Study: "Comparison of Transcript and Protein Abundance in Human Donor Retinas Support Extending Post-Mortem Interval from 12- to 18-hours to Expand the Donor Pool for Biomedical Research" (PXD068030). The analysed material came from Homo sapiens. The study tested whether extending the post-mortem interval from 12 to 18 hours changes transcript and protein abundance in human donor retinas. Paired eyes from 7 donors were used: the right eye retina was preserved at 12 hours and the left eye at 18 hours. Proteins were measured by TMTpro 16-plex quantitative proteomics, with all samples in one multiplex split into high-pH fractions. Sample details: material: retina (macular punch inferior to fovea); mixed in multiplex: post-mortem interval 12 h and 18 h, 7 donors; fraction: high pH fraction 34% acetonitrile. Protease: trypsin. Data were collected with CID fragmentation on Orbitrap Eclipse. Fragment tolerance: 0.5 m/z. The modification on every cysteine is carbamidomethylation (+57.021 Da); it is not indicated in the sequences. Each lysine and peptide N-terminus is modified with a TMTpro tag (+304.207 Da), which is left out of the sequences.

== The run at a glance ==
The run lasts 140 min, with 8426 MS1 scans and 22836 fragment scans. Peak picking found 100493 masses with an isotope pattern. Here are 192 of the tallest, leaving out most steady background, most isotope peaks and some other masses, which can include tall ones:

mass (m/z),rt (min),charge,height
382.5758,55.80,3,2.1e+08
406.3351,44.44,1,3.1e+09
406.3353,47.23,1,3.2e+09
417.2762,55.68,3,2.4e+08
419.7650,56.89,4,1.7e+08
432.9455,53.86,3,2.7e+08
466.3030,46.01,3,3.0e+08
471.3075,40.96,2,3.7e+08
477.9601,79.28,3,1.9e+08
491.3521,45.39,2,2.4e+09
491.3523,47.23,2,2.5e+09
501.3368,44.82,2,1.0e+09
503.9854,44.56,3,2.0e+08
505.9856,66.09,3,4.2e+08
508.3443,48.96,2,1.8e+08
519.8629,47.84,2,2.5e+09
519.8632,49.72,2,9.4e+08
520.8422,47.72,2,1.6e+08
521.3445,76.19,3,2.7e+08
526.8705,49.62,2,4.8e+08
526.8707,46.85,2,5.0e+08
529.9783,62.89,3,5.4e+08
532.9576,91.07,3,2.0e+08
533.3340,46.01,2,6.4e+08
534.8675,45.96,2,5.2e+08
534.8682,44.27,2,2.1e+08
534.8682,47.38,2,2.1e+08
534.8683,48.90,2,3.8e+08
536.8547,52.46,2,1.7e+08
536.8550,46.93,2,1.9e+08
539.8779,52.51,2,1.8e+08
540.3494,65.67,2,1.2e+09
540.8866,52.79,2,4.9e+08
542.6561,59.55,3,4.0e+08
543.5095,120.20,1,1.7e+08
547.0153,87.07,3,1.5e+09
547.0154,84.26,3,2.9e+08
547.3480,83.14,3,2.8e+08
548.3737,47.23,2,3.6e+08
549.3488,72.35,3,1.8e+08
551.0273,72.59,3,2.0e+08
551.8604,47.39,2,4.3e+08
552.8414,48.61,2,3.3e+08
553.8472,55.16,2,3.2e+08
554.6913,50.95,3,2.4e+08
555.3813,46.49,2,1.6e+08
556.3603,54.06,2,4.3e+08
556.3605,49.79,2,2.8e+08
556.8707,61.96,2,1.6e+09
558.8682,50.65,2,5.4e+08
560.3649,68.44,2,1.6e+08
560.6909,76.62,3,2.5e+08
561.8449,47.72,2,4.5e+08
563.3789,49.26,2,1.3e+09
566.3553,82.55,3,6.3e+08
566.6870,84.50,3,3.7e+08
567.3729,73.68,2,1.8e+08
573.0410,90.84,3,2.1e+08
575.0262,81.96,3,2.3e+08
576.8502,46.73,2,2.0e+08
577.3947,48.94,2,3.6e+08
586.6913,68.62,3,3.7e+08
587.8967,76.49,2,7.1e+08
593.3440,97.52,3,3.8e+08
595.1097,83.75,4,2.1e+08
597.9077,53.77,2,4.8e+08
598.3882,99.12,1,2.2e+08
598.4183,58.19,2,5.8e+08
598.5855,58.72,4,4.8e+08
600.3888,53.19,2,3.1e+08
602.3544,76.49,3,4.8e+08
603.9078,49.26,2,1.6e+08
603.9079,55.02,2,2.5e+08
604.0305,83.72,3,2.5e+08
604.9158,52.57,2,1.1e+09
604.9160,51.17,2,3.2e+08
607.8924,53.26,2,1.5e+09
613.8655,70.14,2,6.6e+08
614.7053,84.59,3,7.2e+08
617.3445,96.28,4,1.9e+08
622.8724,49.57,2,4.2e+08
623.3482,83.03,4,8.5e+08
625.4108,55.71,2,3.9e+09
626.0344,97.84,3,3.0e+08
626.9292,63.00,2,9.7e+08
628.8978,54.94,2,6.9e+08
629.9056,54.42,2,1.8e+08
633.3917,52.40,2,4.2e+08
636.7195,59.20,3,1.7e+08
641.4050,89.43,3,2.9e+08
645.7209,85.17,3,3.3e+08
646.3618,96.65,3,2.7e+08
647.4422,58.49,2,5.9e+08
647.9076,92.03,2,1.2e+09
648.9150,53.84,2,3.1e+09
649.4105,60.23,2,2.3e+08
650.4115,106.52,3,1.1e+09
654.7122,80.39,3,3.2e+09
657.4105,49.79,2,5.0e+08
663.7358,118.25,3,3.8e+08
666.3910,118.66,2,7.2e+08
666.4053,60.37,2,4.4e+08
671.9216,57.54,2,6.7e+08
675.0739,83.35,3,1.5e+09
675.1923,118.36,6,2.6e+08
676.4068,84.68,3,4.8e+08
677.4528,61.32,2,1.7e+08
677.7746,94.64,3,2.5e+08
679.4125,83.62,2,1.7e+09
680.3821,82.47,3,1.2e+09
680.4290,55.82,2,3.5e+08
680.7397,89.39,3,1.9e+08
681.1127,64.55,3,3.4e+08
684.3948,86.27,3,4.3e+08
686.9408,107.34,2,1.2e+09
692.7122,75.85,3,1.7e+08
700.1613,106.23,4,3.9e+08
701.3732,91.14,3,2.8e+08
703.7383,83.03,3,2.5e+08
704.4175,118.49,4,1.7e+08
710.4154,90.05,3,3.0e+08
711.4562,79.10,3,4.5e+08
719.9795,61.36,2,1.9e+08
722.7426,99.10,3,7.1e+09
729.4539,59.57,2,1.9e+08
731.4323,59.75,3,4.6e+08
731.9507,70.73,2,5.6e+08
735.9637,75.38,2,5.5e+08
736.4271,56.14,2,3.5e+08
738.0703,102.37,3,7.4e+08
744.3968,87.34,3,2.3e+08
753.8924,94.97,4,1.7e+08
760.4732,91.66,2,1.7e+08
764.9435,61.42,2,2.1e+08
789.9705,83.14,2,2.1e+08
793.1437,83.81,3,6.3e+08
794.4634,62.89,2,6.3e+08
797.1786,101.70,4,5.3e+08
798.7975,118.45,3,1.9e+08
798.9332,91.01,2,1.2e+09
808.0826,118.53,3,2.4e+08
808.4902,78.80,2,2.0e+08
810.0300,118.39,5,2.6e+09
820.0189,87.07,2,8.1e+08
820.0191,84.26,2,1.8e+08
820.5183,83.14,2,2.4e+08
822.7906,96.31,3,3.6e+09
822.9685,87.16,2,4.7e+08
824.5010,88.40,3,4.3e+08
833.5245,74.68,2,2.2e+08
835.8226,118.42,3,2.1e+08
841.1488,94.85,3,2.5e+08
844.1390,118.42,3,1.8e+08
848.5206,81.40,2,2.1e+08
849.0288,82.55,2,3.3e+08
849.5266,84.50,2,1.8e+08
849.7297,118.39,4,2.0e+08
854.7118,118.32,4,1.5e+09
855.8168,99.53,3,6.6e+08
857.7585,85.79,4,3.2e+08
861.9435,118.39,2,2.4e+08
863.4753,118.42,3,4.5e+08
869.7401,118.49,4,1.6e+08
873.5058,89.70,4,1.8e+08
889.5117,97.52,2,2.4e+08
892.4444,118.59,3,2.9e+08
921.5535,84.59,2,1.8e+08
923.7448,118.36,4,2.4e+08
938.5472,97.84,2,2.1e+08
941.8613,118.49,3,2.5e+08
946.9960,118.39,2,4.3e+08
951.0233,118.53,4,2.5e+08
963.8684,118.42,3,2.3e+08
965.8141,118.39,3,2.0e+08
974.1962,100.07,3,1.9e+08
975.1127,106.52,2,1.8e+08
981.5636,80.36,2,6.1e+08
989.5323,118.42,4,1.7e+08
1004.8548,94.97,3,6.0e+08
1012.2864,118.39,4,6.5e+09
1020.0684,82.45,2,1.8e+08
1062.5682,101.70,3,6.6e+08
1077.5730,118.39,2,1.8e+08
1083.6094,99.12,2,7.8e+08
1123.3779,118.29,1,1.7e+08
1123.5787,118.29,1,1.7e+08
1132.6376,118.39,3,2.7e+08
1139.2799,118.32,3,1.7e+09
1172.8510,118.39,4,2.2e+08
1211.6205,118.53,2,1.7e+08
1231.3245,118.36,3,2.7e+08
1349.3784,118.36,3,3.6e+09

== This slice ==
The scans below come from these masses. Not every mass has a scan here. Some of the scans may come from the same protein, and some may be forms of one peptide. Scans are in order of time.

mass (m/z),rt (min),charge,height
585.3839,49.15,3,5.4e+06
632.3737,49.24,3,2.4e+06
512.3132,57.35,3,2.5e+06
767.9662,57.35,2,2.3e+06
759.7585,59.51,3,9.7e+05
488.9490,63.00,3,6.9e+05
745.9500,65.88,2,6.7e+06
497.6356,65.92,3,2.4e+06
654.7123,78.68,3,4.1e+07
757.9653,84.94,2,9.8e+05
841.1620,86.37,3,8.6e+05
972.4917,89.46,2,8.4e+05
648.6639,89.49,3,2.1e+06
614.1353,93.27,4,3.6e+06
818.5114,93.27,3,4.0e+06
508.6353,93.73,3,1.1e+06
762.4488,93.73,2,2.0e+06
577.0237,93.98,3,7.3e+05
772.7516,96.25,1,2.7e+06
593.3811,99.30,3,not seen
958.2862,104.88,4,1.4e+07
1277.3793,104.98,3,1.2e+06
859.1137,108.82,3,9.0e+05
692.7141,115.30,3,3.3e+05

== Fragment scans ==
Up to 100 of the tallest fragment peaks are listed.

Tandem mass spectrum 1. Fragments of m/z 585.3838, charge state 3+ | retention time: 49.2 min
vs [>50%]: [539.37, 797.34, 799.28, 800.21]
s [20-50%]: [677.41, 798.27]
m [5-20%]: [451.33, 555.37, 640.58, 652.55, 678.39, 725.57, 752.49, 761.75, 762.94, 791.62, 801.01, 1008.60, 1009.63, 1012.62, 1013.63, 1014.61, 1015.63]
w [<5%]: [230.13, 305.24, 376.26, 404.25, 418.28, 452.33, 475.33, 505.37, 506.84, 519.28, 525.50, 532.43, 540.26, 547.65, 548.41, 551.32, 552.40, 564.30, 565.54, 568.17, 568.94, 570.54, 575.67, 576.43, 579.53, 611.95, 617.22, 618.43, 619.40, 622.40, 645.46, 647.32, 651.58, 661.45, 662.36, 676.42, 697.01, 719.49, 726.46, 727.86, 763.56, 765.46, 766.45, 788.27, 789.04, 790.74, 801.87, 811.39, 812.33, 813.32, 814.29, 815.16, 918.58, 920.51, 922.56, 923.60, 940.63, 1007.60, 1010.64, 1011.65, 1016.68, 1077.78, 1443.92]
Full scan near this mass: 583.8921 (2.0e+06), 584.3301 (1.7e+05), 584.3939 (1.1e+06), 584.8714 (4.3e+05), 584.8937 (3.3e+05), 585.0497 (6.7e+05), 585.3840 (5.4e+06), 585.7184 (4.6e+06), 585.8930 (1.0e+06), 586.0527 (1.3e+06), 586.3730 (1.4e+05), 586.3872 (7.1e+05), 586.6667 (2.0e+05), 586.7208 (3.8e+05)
ID: GLGLKPEK (99%)
From: Lysophosphatidylcholine acyltransferase 1 (LPCAT1, Q8NF37)
Explained peaks: b5 2+ (539.37); y3 (677.41); y4 2+ (555.37); y1 (451.33); y6 2+ (640.58); b7 2+ (652.55); y3 isotope (678.39); b4 (645.46); b2 (475.33); y7 2+ (697.01); b3 (532.43); y1 isotope (452.33)

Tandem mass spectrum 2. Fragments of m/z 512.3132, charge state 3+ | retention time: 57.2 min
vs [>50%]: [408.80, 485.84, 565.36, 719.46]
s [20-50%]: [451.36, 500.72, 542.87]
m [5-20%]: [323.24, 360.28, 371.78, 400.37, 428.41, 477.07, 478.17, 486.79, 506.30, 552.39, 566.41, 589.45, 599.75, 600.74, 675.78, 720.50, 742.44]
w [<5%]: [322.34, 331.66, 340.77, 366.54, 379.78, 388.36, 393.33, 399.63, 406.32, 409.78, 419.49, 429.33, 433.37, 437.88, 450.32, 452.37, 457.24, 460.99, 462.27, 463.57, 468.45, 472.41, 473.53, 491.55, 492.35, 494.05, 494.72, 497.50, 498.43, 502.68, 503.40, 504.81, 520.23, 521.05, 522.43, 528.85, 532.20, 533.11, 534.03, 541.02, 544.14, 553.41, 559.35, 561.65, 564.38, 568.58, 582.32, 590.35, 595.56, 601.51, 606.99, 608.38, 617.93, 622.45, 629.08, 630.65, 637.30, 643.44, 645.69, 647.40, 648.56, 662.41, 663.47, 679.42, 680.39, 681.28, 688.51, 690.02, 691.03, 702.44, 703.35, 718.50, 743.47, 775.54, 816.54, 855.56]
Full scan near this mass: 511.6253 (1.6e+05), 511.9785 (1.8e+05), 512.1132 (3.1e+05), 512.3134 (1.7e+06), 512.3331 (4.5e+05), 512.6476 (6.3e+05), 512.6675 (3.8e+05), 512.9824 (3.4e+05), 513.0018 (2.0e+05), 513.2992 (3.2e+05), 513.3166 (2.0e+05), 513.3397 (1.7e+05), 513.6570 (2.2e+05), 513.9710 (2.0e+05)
ID: FIPGPPGNK (99%)
From: Structural maintenance of chromosomes flexible hinge domain-containing protein 1 (SMCHD1, A6NHR9)
Explained peaks: y7 2+ or b7 2+ (485.84); y4 or b4 (719.46); y5 2+ or b5 2+ (408.80); y2 or b2 (565.36); y1 (451.36); b3 (662.41); y3 (622.45); y1-H2O (433.37); b3 isotope (663.47)

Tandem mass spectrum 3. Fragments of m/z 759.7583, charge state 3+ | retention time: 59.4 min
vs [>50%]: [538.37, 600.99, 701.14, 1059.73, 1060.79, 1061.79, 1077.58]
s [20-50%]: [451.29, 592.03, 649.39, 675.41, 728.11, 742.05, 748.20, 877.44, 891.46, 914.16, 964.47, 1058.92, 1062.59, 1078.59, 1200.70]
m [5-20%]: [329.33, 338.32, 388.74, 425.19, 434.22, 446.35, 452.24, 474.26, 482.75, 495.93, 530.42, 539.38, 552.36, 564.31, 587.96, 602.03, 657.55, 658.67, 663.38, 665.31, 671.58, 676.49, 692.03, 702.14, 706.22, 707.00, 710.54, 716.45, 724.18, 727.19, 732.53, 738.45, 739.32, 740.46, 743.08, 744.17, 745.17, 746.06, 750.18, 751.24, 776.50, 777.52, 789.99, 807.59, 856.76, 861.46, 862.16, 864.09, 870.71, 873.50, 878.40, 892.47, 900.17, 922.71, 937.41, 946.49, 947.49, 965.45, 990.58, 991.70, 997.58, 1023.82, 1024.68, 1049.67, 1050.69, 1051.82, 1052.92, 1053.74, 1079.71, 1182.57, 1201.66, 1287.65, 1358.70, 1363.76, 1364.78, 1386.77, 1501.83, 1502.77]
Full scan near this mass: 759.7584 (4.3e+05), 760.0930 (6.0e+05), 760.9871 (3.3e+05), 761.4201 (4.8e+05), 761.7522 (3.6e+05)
ID: ETNLDSLPLVDTHSK (99%)
From: Vimentin (VIM, P08670)
Explained peaks: y8 2+ (600.99); b7 (1077.58); y2 (538.37); y10 2+ (701.14); y5 (891.46); b7 isotope (1078.59); y1 (451.29); y8 (1200.70); b14 2+ (914.16); b5 (877.44); y3 (675.41); b6 (964.47); y8-H2O 2+ (592.03); b3 (649.39); y4 2+ (388.74); b13 2+ (870.71); y8 isotope (1201.66); y5 2+ (446.35); y14 2+ (922.71); y4 (776.50); y5 isotope (892.47); b6-H2O (946.49); y9 2+ (657.55); b11 (1501.83); y3 2+ (338.32); b7-H2O 2+ (530.42); y6 (990.58); y10-H2O 2+ (692.03); b1 (434.22); y3 isotope (676.49); y7 2+ (552.36); b6 isotope (965.45); b13-H2O 2+ (861.46); b5 isotope (878.40); b8 2+ (587.96); y6 2+ (495.93); b10 (1386.77); y6 isotope (991.70); b9 (1287.65); b11 isotope (1502.77); b6 2+ (482.75); y1 isotope (452.24); y5-H2O (873.50); y4 isotope (777.52)

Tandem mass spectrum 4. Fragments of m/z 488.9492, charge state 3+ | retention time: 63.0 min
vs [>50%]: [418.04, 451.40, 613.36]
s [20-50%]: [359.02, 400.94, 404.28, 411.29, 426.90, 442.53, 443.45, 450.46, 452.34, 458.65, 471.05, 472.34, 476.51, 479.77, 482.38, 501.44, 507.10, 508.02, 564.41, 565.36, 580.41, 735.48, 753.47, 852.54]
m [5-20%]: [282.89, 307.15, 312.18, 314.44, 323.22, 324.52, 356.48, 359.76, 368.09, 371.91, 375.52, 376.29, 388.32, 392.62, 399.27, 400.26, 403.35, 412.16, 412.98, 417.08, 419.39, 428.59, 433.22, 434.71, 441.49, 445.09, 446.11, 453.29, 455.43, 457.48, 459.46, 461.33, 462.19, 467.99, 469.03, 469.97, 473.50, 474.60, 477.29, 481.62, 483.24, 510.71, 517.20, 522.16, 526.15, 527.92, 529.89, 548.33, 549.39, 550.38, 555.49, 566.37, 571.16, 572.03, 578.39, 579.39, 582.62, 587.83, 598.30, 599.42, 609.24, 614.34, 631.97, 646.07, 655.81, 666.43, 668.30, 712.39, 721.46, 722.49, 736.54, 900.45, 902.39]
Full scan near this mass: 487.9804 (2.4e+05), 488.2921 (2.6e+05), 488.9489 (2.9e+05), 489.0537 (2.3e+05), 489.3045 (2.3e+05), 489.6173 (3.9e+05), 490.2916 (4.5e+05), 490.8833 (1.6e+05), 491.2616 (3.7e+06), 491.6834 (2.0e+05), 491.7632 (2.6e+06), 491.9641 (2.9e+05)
ID: LFTSVMAVHR (99%)
From: BBSome complex member BBS5 (BBS5, Q8N3I7)
Explained peaks: y5 (613.36); b5-H2O 2+ (418.04); y4 (482.38); b4-H2O (735.48); y3 (411.29); b5 (852.54); b5 2+ (426.90); b4 (753.47); b9 2+ (646.07); y5 isotope (614.34); y5 2+ (307.15); y4 isotope (483.24); b3 (666.43); y2 (312.18); b7 2+ (527.92); b4-H2O isotope (736.54); y6 (712.39); y8 (900.45); y3 isotope (412.16)

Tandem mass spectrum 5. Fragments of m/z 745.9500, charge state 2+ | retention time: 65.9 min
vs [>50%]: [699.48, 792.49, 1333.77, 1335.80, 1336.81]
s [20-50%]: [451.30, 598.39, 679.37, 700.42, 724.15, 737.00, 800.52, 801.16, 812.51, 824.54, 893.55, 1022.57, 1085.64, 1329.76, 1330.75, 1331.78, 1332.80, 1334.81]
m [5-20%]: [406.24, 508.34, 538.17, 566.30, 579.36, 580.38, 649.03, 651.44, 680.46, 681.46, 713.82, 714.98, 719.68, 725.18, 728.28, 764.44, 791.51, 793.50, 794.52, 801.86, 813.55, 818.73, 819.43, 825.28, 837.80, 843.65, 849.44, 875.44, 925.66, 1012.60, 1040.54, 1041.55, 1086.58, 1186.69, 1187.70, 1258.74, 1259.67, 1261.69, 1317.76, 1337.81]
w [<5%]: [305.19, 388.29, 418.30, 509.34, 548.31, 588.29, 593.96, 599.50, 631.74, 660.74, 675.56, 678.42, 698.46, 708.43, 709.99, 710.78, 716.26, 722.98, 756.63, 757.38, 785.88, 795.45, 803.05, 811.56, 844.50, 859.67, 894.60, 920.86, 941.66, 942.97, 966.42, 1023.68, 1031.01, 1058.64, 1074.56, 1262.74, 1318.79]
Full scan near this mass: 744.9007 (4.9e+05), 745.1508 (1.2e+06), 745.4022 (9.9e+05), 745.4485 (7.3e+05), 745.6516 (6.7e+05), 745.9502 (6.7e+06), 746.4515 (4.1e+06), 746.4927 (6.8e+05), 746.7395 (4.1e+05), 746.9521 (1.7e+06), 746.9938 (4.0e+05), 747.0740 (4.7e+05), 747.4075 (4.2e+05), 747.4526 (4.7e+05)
ID: TCLITFK (99%)
From: Lysophosphatidylcholine acyltransferase 1 (LPCAT1, Q8NF37)
Explained peaks: y3 (699.48); b4 (792.49); b3 (679.37); y1 (451.30); y2 (598.39); y6 (1085.64); b5 (893.55); y4 (812.51); precursor-H2O 2+ (737.00); b6-H2O (1022.57); y3 isotope (700.42); b6 (1040.54); y5 (925.66); b1 (406.24); b2 (566.30); a3 (651.44); b4 isotope (793.50); y4 isotope (813.55); b3 isotope (680.46); y6 isotope (1086.58); a4 (764.44); a6 (1012.60); b6 isotope (1041.55); b5-H2O (875.44); b6-H2O isotope (1023.68); y2 isotope (599.50); b5 isotope (894.60); b2-H2O (548.31)

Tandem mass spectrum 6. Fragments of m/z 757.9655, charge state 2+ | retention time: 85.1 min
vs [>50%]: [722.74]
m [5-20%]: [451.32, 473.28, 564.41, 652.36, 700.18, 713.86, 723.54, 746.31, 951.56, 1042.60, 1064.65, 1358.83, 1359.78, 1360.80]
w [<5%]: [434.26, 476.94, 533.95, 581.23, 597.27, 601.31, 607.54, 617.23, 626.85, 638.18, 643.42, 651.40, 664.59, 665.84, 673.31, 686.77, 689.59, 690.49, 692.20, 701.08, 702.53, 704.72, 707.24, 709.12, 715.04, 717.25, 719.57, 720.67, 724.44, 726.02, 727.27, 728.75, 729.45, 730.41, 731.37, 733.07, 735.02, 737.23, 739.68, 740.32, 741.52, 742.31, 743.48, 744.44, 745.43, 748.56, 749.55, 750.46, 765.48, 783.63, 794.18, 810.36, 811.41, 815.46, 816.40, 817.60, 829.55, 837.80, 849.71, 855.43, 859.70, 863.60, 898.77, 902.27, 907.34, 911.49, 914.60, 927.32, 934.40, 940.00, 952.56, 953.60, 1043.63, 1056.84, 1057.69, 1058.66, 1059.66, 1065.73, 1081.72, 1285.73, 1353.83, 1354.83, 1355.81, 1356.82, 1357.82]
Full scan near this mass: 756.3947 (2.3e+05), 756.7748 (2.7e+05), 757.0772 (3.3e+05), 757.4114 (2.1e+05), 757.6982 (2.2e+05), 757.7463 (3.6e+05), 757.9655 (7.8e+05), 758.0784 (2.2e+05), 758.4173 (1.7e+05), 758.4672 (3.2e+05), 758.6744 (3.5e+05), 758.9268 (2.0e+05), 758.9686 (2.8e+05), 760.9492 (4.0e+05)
ID: EFALWLK (90%)
From: Structural maintenance of chromosomes flexible hinge domain-containing protein 1 (SMCHD1, A6NHR9)
Explained peaks: y1 (451.32); b5 (951.56); y2 (564.41); b3 (652.36); y6 (1081.72); y3 (750.46); b4 (765.48); b5 isotope (952.56); b2 (581.23)

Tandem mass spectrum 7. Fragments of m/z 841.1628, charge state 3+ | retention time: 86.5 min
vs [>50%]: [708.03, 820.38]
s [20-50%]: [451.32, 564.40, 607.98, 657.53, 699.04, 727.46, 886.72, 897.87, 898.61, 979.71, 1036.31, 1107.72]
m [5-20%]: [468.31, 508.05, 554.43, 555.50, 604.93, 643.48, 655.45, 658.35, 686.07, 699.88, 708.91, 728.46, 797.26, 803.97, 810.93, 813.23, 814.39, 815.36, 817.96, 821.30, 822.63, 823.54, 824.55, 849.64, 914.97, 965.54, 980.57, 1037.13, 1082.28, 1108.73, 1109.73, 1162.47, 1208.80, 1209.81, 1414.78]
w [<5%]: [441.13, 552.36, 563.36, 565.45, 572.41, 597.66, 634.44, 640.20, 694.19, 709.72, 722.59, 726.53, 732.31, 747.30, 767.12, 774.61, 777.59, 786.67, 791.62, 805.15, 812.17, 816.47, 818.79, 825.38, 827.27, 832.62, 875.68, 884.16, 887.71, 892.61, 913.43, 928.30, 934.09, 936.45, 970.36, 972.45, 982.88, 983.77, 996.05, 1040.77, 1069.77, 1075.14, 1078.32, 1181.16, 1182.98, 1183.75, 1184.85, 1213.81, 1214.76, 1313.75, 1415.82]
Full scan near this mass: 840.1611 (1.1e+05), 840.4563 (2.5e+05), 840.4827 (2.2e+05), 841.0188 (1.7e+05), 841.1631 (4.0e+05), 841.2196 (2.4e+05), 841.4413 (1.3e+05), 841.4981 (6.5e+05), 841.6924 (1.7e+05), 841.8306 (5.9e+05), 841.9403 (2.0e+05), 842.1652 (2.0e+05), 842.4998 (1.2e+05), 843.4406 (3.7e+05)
ID: CLHVVTEAVTPLGIYLK (99%)
From: N-terminal kinase-like protein (SCYL1, Q96KG9)
Explained peaks: b10 2+ (708.03); b9 2+ (657.53); b8 2+ (607.98); y7 (1107.72); b16 2+ (1036.31); b14 2+ (897.87); b10-H2O 2+ (699.04); y3 (727.46); b15 2+ (979.71); y1 (451.32); y2 (564.40); y7 isotope (1108.73); b12 2+ (813.23); y7 2+ (554.43); y8 (1208.80); y4-NH3 (823.54); y3 isotope (728.46); y8 isotope (1209.81); y8 2+ (604.93); b10 (1414.78); b9 (1313.75); b10 isotope (1415.82); y2 isotope (565.45); b5 (913.43); b8 (1214.76)

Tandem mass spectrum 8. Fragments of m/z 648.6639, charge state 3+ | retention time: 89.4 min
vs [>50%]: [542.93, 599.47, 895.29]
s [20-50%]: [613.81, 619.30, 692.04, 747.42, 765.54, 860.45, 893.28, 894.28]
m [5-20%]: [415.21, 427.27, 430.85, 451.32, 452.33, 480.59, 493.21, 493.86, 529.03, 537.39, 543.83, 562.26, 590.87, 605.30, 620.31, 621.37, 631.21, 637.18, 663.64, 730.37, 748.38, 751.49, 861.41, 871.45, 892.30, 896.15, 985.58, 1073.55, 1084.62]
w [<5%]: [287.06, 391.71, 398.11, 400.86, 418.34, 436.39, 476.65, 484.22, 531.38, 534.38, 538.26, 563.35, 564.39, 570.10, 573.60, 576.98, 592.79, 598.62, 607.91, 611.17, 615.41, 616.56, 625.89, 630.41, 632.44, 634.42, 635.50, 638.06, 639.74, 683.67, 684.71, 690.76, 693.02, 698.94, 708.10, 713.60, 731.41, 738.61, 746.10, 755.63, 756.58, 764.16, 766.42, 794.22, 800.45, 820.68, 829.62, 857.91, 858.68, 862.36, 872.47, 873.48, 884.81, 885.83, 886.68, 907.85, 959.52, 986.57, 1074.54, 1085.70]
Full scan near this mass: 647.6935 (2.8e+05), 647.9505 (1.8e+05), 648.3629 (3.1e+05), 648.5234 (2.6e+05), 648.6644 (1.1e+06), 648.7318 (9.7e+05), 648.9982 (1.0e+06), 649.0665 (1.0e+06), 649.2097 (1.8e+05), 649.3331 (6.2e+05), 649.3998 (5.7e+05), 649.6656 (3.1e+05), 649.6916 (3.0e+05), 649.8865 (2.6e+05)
ID: FFNSANVLQGFQMH (99%)
From: MAP kinase-activating death domain protein (MADD, Q8WXG6)
Explained peaks: b7 2+ (542.93); b13 2+ (895.29); b8 2+ or b2 (599.47); b10 2+ (692.04); y5 (619.30); y7 (860.45); b11 2+ (765.54); y5 isotope (620.31); y7 isotope (861.41); y3 (415.21); b5 (871.45); y8 2+ (480.59); b6 (985.58); y4 (562.26); b7 (1084.62); y9 (1073.55); b6 isotope (986.57); b4 (800.45); y8 (959.52); y4 isotope (563.35); y9 isotope (1074.54); y2 (287.06); b7 isotope (1085.70); b5 isotope (872.47)

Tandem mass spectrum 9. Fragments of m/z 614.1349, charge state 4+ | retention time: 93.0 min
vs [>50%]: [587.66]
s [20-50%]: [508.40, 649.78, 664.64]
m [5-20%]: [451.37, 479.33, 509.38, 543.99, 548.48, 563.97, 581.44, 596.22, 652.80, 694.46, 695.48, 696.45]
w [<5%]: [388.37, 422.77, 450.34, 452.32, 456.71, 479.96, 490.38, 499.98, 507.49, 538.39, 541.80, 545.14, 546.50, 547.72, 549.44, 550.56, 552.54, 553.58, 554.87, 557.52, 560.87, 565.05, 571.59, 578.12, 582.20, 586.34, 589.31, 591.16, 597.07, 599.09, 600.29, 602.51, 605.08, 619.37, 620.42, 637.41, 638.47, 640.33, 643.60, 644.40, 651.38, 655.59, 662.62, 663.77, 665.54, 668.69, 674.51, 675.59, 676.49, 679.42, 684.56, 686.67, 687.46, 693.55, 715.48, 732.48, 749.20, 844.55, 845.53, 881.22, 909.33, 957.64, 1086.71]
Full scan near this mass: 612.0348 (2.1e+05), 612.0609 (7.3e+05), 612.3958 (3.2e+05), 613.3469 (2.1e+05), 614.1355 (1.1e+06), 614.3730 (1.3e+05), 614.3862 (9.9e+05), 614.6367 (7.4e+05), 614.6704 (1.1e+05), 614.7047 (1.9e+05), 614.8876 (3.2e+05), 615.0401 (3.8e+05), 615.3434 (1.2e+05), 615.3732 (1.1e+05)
ID: ILLAELEQLKGQ[+0.9840]GK (95%)
From: Vimentin (VIM, P08670)
Explained peaks: y2 (508.40); b9 2+ (664.64); y4 (694.46); b7 2+ (543.99); y5 2+ (563.97); y1 (451.37); y2 isotope (509.38); y4 isotope (695.48); b5 (844.55); y3 (637.41); y2-H2O (490.38); y7 2+ (684.56); b6 (957.64); y3-H2O (619.37); y1 isotope (452.32); b5 isotope (845.53); y3 isotope (638.47); y3-H2O isotope (620.42)

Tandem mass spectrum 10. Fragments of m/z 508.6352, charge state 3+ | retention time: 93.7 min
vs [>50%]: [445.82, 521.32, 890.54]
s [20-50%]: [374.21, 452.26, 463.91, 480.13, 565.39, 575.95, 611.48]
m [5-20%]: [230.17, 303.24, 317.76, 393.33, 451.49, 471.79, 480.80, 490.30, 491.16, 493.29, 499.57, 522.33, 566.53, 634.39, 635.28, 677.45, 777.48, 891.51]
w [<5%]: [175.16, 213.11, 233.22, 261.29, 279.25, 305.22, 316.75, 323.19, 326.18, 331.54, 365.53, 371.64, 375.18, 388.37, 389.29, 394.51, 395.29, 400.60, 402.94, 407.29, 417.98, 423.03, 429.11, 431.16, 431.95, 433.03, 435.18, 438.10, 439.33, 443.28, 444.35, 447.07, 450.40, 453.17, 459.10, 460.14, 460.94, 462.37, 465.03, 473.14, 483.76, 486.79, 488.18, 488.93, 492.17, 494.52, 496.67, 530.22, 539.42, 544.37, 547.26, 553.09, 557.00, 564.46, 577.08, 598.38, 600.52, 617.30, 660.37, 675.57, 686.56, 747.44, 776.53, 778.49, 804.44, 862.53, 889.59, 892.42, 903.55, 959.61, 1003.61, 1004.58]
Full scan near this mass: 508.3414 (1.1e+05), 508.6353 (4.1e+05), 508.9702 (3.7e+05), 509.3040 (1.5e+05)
ID: FIPDLLFAQR (99%)
From: Paired amphipathic helix protein Sin3a (SIN3A, Q96ST3)
Explained peaks: b5 2+ (445.82); y4 (521.32); b5 (890.54); y8 2+ (480.13); b7 2+ (575.95); b2 (565.39); y3 (374.21); b8 2+ (611.48); b1 (452.26); y5 (634.39); b4 (777.48); y4 isotope (522.33); b6-H2O 2+ (493.29); b5 isotope (891.51); y5 2+ (317.76); y2 (303.24); b2 isotope (566.53); y5 isotope (635.28); y7 2+ (431.95); b4 isotope (778.49); b6 (1003.61); y3 isotope (375.18); y6 (747.44); b6 isotope (1004.58); b1 isotope (453.17)

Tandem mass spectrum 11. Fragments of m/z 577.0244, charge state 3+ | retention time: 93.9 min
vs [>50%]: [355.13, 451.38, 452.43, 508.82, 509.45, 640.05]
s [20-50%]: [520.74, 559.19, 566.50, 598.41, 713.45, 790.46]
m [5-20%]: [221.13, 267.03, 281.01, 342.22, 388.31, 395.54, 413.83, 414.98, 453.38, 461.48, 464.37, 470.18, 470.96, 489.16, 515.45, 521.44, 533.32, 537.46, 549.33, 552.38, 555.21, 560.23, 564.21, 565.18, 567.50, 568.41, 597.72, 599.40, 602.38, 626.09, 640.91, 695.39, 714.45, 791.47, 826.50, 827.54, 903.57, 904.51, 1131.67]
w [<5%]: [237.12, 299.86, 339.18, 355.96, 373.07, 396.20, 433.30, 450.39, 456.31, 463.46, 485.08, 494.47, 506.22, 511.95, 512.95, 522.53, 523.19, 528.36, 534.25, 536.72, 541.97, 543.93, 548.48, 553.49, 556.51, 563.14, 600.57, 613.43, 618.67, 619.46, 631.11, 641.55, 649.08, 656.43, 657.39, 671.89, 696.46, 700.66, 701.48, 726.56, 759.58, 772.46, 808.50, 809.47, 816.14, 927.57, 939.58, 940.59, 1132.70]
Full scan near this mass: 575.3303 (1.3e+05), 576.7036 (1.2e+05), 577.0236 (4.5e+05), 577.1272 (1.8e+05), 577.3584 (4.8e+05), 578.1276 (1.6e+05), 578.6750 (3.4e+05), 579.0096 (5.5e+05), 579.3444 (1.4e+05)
ID: QFPILLDFK (99%)
From: Heparin cofactor 2 (SERPIND1, P05546)
Explained peaks: b5 2+ (452.43); y1 (451.38); b6 2+ (508.82); b8 2+ (640.05); y2 (598.41); y3 (713.45); b7 2+ (566.50); b4 (790.46); b4 2+ (395.54); y2 isotope (599.40); y3 isotope (714.45); y5 2+ (470.18); b5 (903.57); b4 isotope (791.47); y3-H2O (695.39); y4 2+ (413.83); y4 (826.50); b5 isotope (904.51); a2 (552.38); b7 (1131.67); y4 isotope (827.54); y5 (939.58)

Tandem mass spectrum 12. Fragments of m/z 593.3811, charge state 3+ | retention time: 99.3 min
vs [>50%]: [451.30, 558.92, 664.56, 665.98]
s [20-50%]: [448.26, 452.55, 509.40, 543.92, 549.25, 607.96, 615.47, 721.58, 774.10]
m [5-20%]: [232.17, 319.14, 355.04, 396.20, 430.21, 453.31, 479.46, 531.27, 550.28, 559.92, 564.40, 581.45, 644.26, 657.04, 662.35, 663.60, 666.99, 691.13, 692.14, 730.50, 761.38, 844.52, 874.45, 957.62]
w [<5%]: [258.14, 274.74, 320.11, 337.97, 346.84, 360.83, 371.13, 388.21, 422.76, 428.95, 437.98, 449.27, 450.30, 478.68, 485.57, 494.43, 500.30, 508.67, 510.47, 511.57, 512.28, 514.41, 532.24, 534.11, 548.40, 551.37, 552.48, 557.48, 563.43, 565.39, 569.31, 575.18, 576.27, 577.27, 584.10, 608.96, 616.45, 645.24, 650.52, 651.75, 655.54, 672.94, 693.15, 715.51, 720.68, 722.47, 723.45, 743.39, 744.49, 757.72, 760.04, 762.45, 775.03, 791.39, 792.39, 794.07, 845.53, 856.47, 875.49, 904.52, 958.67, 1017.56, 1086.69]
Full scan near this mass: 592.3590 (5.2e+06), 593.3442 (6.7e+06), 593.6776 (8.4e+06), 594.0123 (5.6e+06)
Compared with scan 9, this peptide measures about 675.39 Da lighter. Shared peaks include that scan's b5, b6, b7 2+, b9 2+ and y1.
ID: ILLAELEQLK (99%)
From: Vimentin (VIM, P08670)
Explained peaks: b9 2+ (664.56); y7-H2O 2+ (558.92); y1 (451.30); y8-H2O 2+ (615.47); b7 2+ (543.92); b8 2+ (607.96); b6 2+ (479.46); y2 (564.40); b5 (844.52); b6 (957.62); b2 (531.27); y2 isotope (565.39); b7 (1086.69); b5 2+ (422.76); b5 isotope (845.53); b4 (715.51); b6 isotope (958.67)

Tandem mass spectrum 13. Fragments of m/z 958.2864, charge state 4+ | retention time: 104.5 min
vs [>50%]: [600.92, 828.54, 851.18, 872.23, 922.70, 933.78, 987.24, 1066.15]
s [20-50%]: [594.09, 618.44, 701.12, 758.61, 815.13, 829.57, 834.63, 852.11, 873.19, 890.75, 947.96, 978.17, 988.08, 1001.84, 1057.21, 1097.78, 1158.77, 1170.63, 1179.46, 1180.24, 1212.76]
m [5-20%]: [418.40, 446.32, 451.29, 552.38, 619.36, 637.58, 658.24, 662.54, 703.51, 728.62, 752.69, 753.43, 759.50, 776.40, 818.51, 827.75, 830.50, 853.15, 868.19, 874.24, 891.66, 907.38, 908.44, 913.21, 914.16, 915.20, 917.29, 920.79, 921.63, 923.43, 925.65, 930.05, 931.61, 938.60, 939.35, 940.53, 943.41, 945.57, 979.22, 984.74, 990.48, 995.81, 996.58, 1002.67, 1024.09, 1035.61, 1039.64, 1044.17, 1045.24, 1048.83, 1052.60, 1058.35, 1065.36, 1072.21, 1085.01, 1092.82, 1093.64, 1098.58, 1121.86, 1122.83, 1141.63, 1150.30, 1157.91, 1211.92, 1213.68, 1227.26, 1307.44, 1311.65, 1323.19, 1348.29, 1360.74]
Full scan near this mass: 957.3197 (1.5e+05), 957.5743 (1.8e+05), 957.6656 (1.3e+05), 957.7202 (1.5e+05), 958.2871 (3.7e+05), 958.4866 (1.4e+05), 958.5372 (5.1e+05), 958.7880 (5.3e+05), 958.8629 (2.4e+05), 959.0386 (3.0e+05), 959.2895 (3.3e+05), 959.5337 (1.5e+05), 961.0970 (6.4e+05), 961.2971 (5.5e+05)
Against scan 3, the neutral mass is about 1552.86 Da heavier. The peaks in common include scan 3's y1, y4, y6 and y8 2+.
ID: ISLPLPNFSSLNLRETN[+0.9840]LDSLPLVDTHSK (55%); alternatively ISLPLPNFSSLN[+0.9840]LRETNLDSLPLVDTHSK (20%); alternatively ISLPLPNFSSLNLR[+0.9840]ETNLDSLPLVDTHSK (10%)
The doubt is over which residue is modified.
From: Vimentin (VIM, P08670)
Explained peaks, assuming the first: b13 2+ (851.18); b5 (828.54); y8 2+ (600.92); y15 2+ (987.24); y11 2+ (758.61); y18 2+ (1179.46); b5 isotope (829.57); y24 3+ (1001.84); b3 (618.44); y1 (451.29); b16 2+ (1044.17); b7 (1039.64); b3 isotope (619.36); b1 (418.40); y6 (990.48); b10 (1360.74); b6 (925.65); y4 (776.40)

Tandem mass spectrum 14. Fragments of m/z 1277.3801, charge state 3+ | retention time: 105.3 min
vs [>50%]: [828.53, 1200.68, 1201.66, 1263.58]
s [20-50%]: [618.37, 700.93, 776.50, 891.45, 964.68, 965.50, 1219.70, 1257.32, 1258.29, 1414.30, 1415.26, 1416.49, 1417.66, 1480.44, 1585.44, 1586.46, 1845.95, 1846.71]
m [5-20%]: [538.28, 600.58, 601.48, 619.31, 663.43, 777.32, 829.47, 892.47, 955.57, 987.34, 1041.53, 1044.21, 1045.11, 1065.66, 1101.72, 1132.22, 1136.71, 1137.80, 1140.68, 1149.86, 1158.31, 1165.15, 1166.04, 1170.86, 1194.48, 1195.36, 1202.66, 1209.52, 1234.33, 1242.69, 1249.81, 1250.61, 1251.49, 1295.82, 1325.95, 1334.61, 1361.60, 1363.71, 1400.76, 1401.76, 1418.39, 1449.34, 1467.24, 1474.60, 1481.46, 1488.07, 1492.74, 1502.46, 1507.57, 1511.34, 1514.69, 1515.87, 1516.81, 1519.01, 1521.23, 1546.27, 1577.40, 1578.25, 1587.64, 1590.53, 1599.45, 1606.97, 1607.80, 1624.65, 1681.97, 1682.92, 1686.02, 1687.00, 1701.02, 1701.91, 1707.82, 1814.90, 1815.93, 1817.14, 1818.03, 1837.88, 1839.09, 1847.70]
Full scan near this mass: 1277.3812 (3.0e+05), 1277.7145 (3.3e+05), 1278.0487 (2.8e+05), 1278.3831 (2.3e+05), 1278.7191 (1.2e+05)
Compared with scan 3, this peptide measures about 1552.87 Da heavier. Recurring here: that scan's y2, y4, y5, y8 and y10 2+.
ID: ISLPLPNFSSLNLRETN[+0.9840]LDSLPLVDTHSK (55%); alternatively ISLPLPN[+0.9840]FSSLNLRETNLDSLPLVDTHSK (20%); alternatively ISLPLPNFSSLN[+0.9840]LRETNLDSLPLVDTHSK (5%)
The doubt is over which residue is modified.
From: Vimentin (VIM, P08670)
Explained peaks, assuming the first: y8 (1200.68); y8 isotope (1201.66); b5 (828.53); y5 (891.45); y10 2+ (700.93); b3 (618.37); y4 (776.50); b5 isotope (829.47); y10 (1400.76); y11 (1515.87); b18 2+ (1158.31); b13 (1701.02); y5 isotope (892.47); y26 2+ (1606.97); b16 2+ (1044.21); y2 (538.28); y11 isotope (1516.81); b3 isotope (619.31); y4 isotope (777.32); b13 isotope (1701.91); b17 2+ (1101.72); y16 2+ (1065.66); b25-H2O 2+ (1519.01)

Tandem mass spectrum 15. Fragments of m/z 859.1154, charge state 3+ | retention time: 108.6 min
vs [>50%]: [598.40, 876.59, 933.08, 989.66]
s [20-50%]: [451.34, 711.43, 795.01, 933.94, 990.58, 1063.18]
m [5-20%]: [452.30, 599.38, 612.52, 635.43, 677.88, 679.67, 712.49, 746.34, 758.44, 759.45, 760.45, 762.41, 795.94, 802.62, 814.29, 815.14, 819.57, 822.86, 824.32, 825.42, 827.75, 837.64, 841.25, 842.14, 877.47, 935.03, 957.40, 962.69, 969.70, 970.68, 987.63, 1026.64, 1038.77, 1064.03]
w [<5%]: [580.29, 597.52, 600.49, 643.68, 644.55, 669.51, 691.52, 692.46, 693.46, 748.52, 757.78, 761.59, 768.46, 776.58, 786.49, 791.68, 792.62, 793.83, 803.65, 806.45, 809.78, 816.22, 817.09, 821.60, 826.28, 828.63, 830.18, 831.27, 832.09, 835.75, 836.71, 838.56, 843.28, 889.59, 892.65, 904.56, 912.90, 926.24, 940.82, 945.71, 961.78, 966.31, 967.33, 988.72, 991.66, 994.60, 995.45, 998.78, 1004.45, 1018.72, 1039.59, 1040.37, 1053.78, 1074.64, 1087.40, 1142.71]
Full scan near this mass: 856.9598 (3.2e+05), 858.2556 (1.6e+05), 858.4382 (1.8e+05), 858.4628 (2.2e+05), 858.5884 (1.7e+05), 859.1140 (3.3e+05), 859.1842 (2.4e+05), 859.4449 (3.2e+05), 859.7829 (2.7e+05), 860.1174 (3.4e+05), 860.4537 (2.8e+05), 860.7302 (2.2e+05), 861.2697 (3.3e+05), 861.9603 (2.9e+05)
ID: MVNVDMNDMYAYLLFK (90%)
From: 1-phosphatidylinositol 4,5-bisphosphate phosphodiesterase delta-3 (PLCD3, Q8N3E9)
Explained peaks: b13 2+ (933.08); b14 2+ (989.66); y2 (598.40); b12 2+ (876.59); b11 2+ (795.01); b15 2+ (1063.18); y1 (451.34); y3 (711.43); y2 isotope (599.38); b10 2+ (759.45); y4 (824.32); b9 2+ (677.88); y3 isotope (712.49); y1 isotope (452.30); y5 (987.63); b4 (748.52); y5 isotope (988.72)

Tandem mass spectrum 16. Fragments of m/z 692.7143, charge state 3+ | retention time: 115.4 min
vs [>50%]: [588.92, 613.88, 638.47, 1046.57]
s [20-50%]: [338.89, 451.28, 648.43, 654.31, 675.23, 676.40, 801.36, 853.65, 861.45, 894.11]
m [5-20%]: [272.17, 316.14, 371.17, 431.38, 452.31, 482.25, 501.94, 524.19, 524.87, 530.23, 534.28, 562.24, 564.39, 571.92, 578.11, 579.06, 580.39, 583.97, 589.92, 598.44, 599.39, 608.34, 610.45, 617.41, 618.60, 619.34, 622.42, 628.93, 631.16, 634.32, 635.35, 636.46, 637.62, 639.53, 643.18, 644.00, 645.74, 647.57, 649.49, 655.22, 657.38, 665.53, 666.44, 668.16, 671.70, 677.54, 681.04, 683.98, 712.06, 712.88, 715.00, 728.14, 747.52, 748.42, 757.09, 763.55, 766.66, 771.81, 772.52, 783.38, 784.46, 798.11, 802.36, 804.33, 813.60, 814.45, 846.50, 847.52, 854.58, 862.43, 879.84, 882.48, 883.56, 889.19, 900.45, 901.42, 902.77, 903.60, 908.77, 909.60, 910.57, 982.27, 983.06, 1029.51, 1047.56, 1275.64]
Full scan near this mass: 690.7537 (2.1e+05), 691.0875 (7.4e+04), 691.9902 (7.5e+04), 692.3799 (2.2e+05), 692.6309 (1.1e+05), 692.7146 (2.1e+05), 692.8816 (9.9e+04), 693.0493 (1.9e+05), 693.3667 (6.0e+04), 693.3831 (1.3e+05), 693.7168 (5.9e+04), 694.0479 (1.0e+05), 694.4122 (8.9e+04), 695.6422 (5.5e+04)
ID: LGCLIWEVFN[+0.9840]GPLPR (85%)
From: N-terminal kinase-like protein (SCYL1, Q96KG9)
Explained peaks: b8 2+ (638.47); b7 2+ (588.92); y7 or y13 2+ (801.36); b5 (861.45); y6 (654.31); b13-H2O 2+ (894.11); b9 2+ (712.06); b5 isotope (862.43); y2 (272.17); y4 (482.25); b4 (748.42); y10 2+ (608.34); b11 2+ (798.11); y10-H2O 2+ (599.39); y8 (900.45); b8 (1275.64); b3 (635.35); b12 2+ (846.50)

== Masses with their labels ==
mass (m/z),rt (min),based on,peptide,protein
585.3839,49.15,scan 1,GLGLKPEK,LPCAT1
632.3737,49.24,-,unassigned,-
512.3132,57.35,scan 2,FIPGPPGNK,SMCHD1
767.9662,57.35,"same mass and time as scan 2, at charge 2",FIPGPPGNK,SMCHD1
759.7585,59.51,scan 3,ETNLDSLPLVDTHSK,VIM
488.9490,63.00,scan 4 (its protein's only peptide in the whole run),LFTSVMAVHR,BBS5 (rests on one peptide)
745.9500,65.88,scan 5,TCLITFK,LPCAT1
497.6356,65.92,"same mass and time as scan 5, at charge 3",TCLITFK,LPCAT1
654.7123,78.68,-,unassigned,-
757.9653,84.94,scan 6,EFALWLK,SMCHD1
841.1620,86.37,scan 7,CLHVVTEAVTPLGIYLK,SCYL1
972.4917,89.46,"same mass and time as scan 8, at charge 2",FFNSANVLQGFQMH,MADD
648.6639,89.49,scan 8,FFNSANVLQGFQMH,MADD
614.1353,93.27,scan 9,ILLAELEQLKGQ[+0.9840]GK,VIM
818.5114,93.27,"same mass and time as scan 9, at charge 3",ILLAELEQLKGQ[+0.9840]GK,VIM
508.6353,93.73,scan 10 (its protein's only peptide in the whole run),FIPDLLFAQR,SIN3A (rests on one peptide)
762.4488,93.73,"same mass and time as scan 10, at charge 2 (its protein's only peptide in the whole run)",FIPDLLFAQR,SIN3A (rests on one peptide)
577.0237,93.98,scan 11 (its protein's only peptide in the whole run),QFPILLDFK,SERPIND1 (rests on one peptide)
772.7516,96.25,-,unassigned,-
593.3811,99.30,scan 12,ILLAELEQLK,VIM
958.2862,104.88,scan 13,ISLPLPNFSSLNLRETN[+0.9840]LDSLPLVDTHSK (site uncertain),VIM
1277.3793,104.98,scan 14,ISLPLPNFSSLNLRETN[+0.9840]LDSLPLVDTHSK (site uncertain),VIM
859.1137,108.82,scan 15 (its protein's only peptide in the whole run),MVNVDMNDMYAYLLFK,PLCD3 (rests on one peptide)
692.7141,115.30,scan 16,LGCLIWEVFN[+0.9840]GPLPR,SCYL1

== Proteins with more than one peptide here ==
- Scans 1 and 5: 2 peptides of Lysophosphatidylcholine acyltransferase 1 (LPCAT1, Q8NF37). These scans cover residues 215-221 and 340-347 of its 534 residues.
- Scans 2 and 6: 2 peptides of Structural maintenance of chromosomes flexible hinge domain-containing protein 1 (SMCHD1, A6NHR9). These scans cover residues 558-564 and 1224-1232 of its 2005 residues.
- Scans 3, 9, 12, 13 and 14: 4 peptides of Vimentin (VIM, P08670). These scans cover residues 130-143 and 411-439 of its 466 residues.
- Scans 7 and 16: 2 peptides of N-terminal kinase-like protein (SCYL1, Q96KG9). These scans cover residues 88-104 and 208-222 of its 808 residues.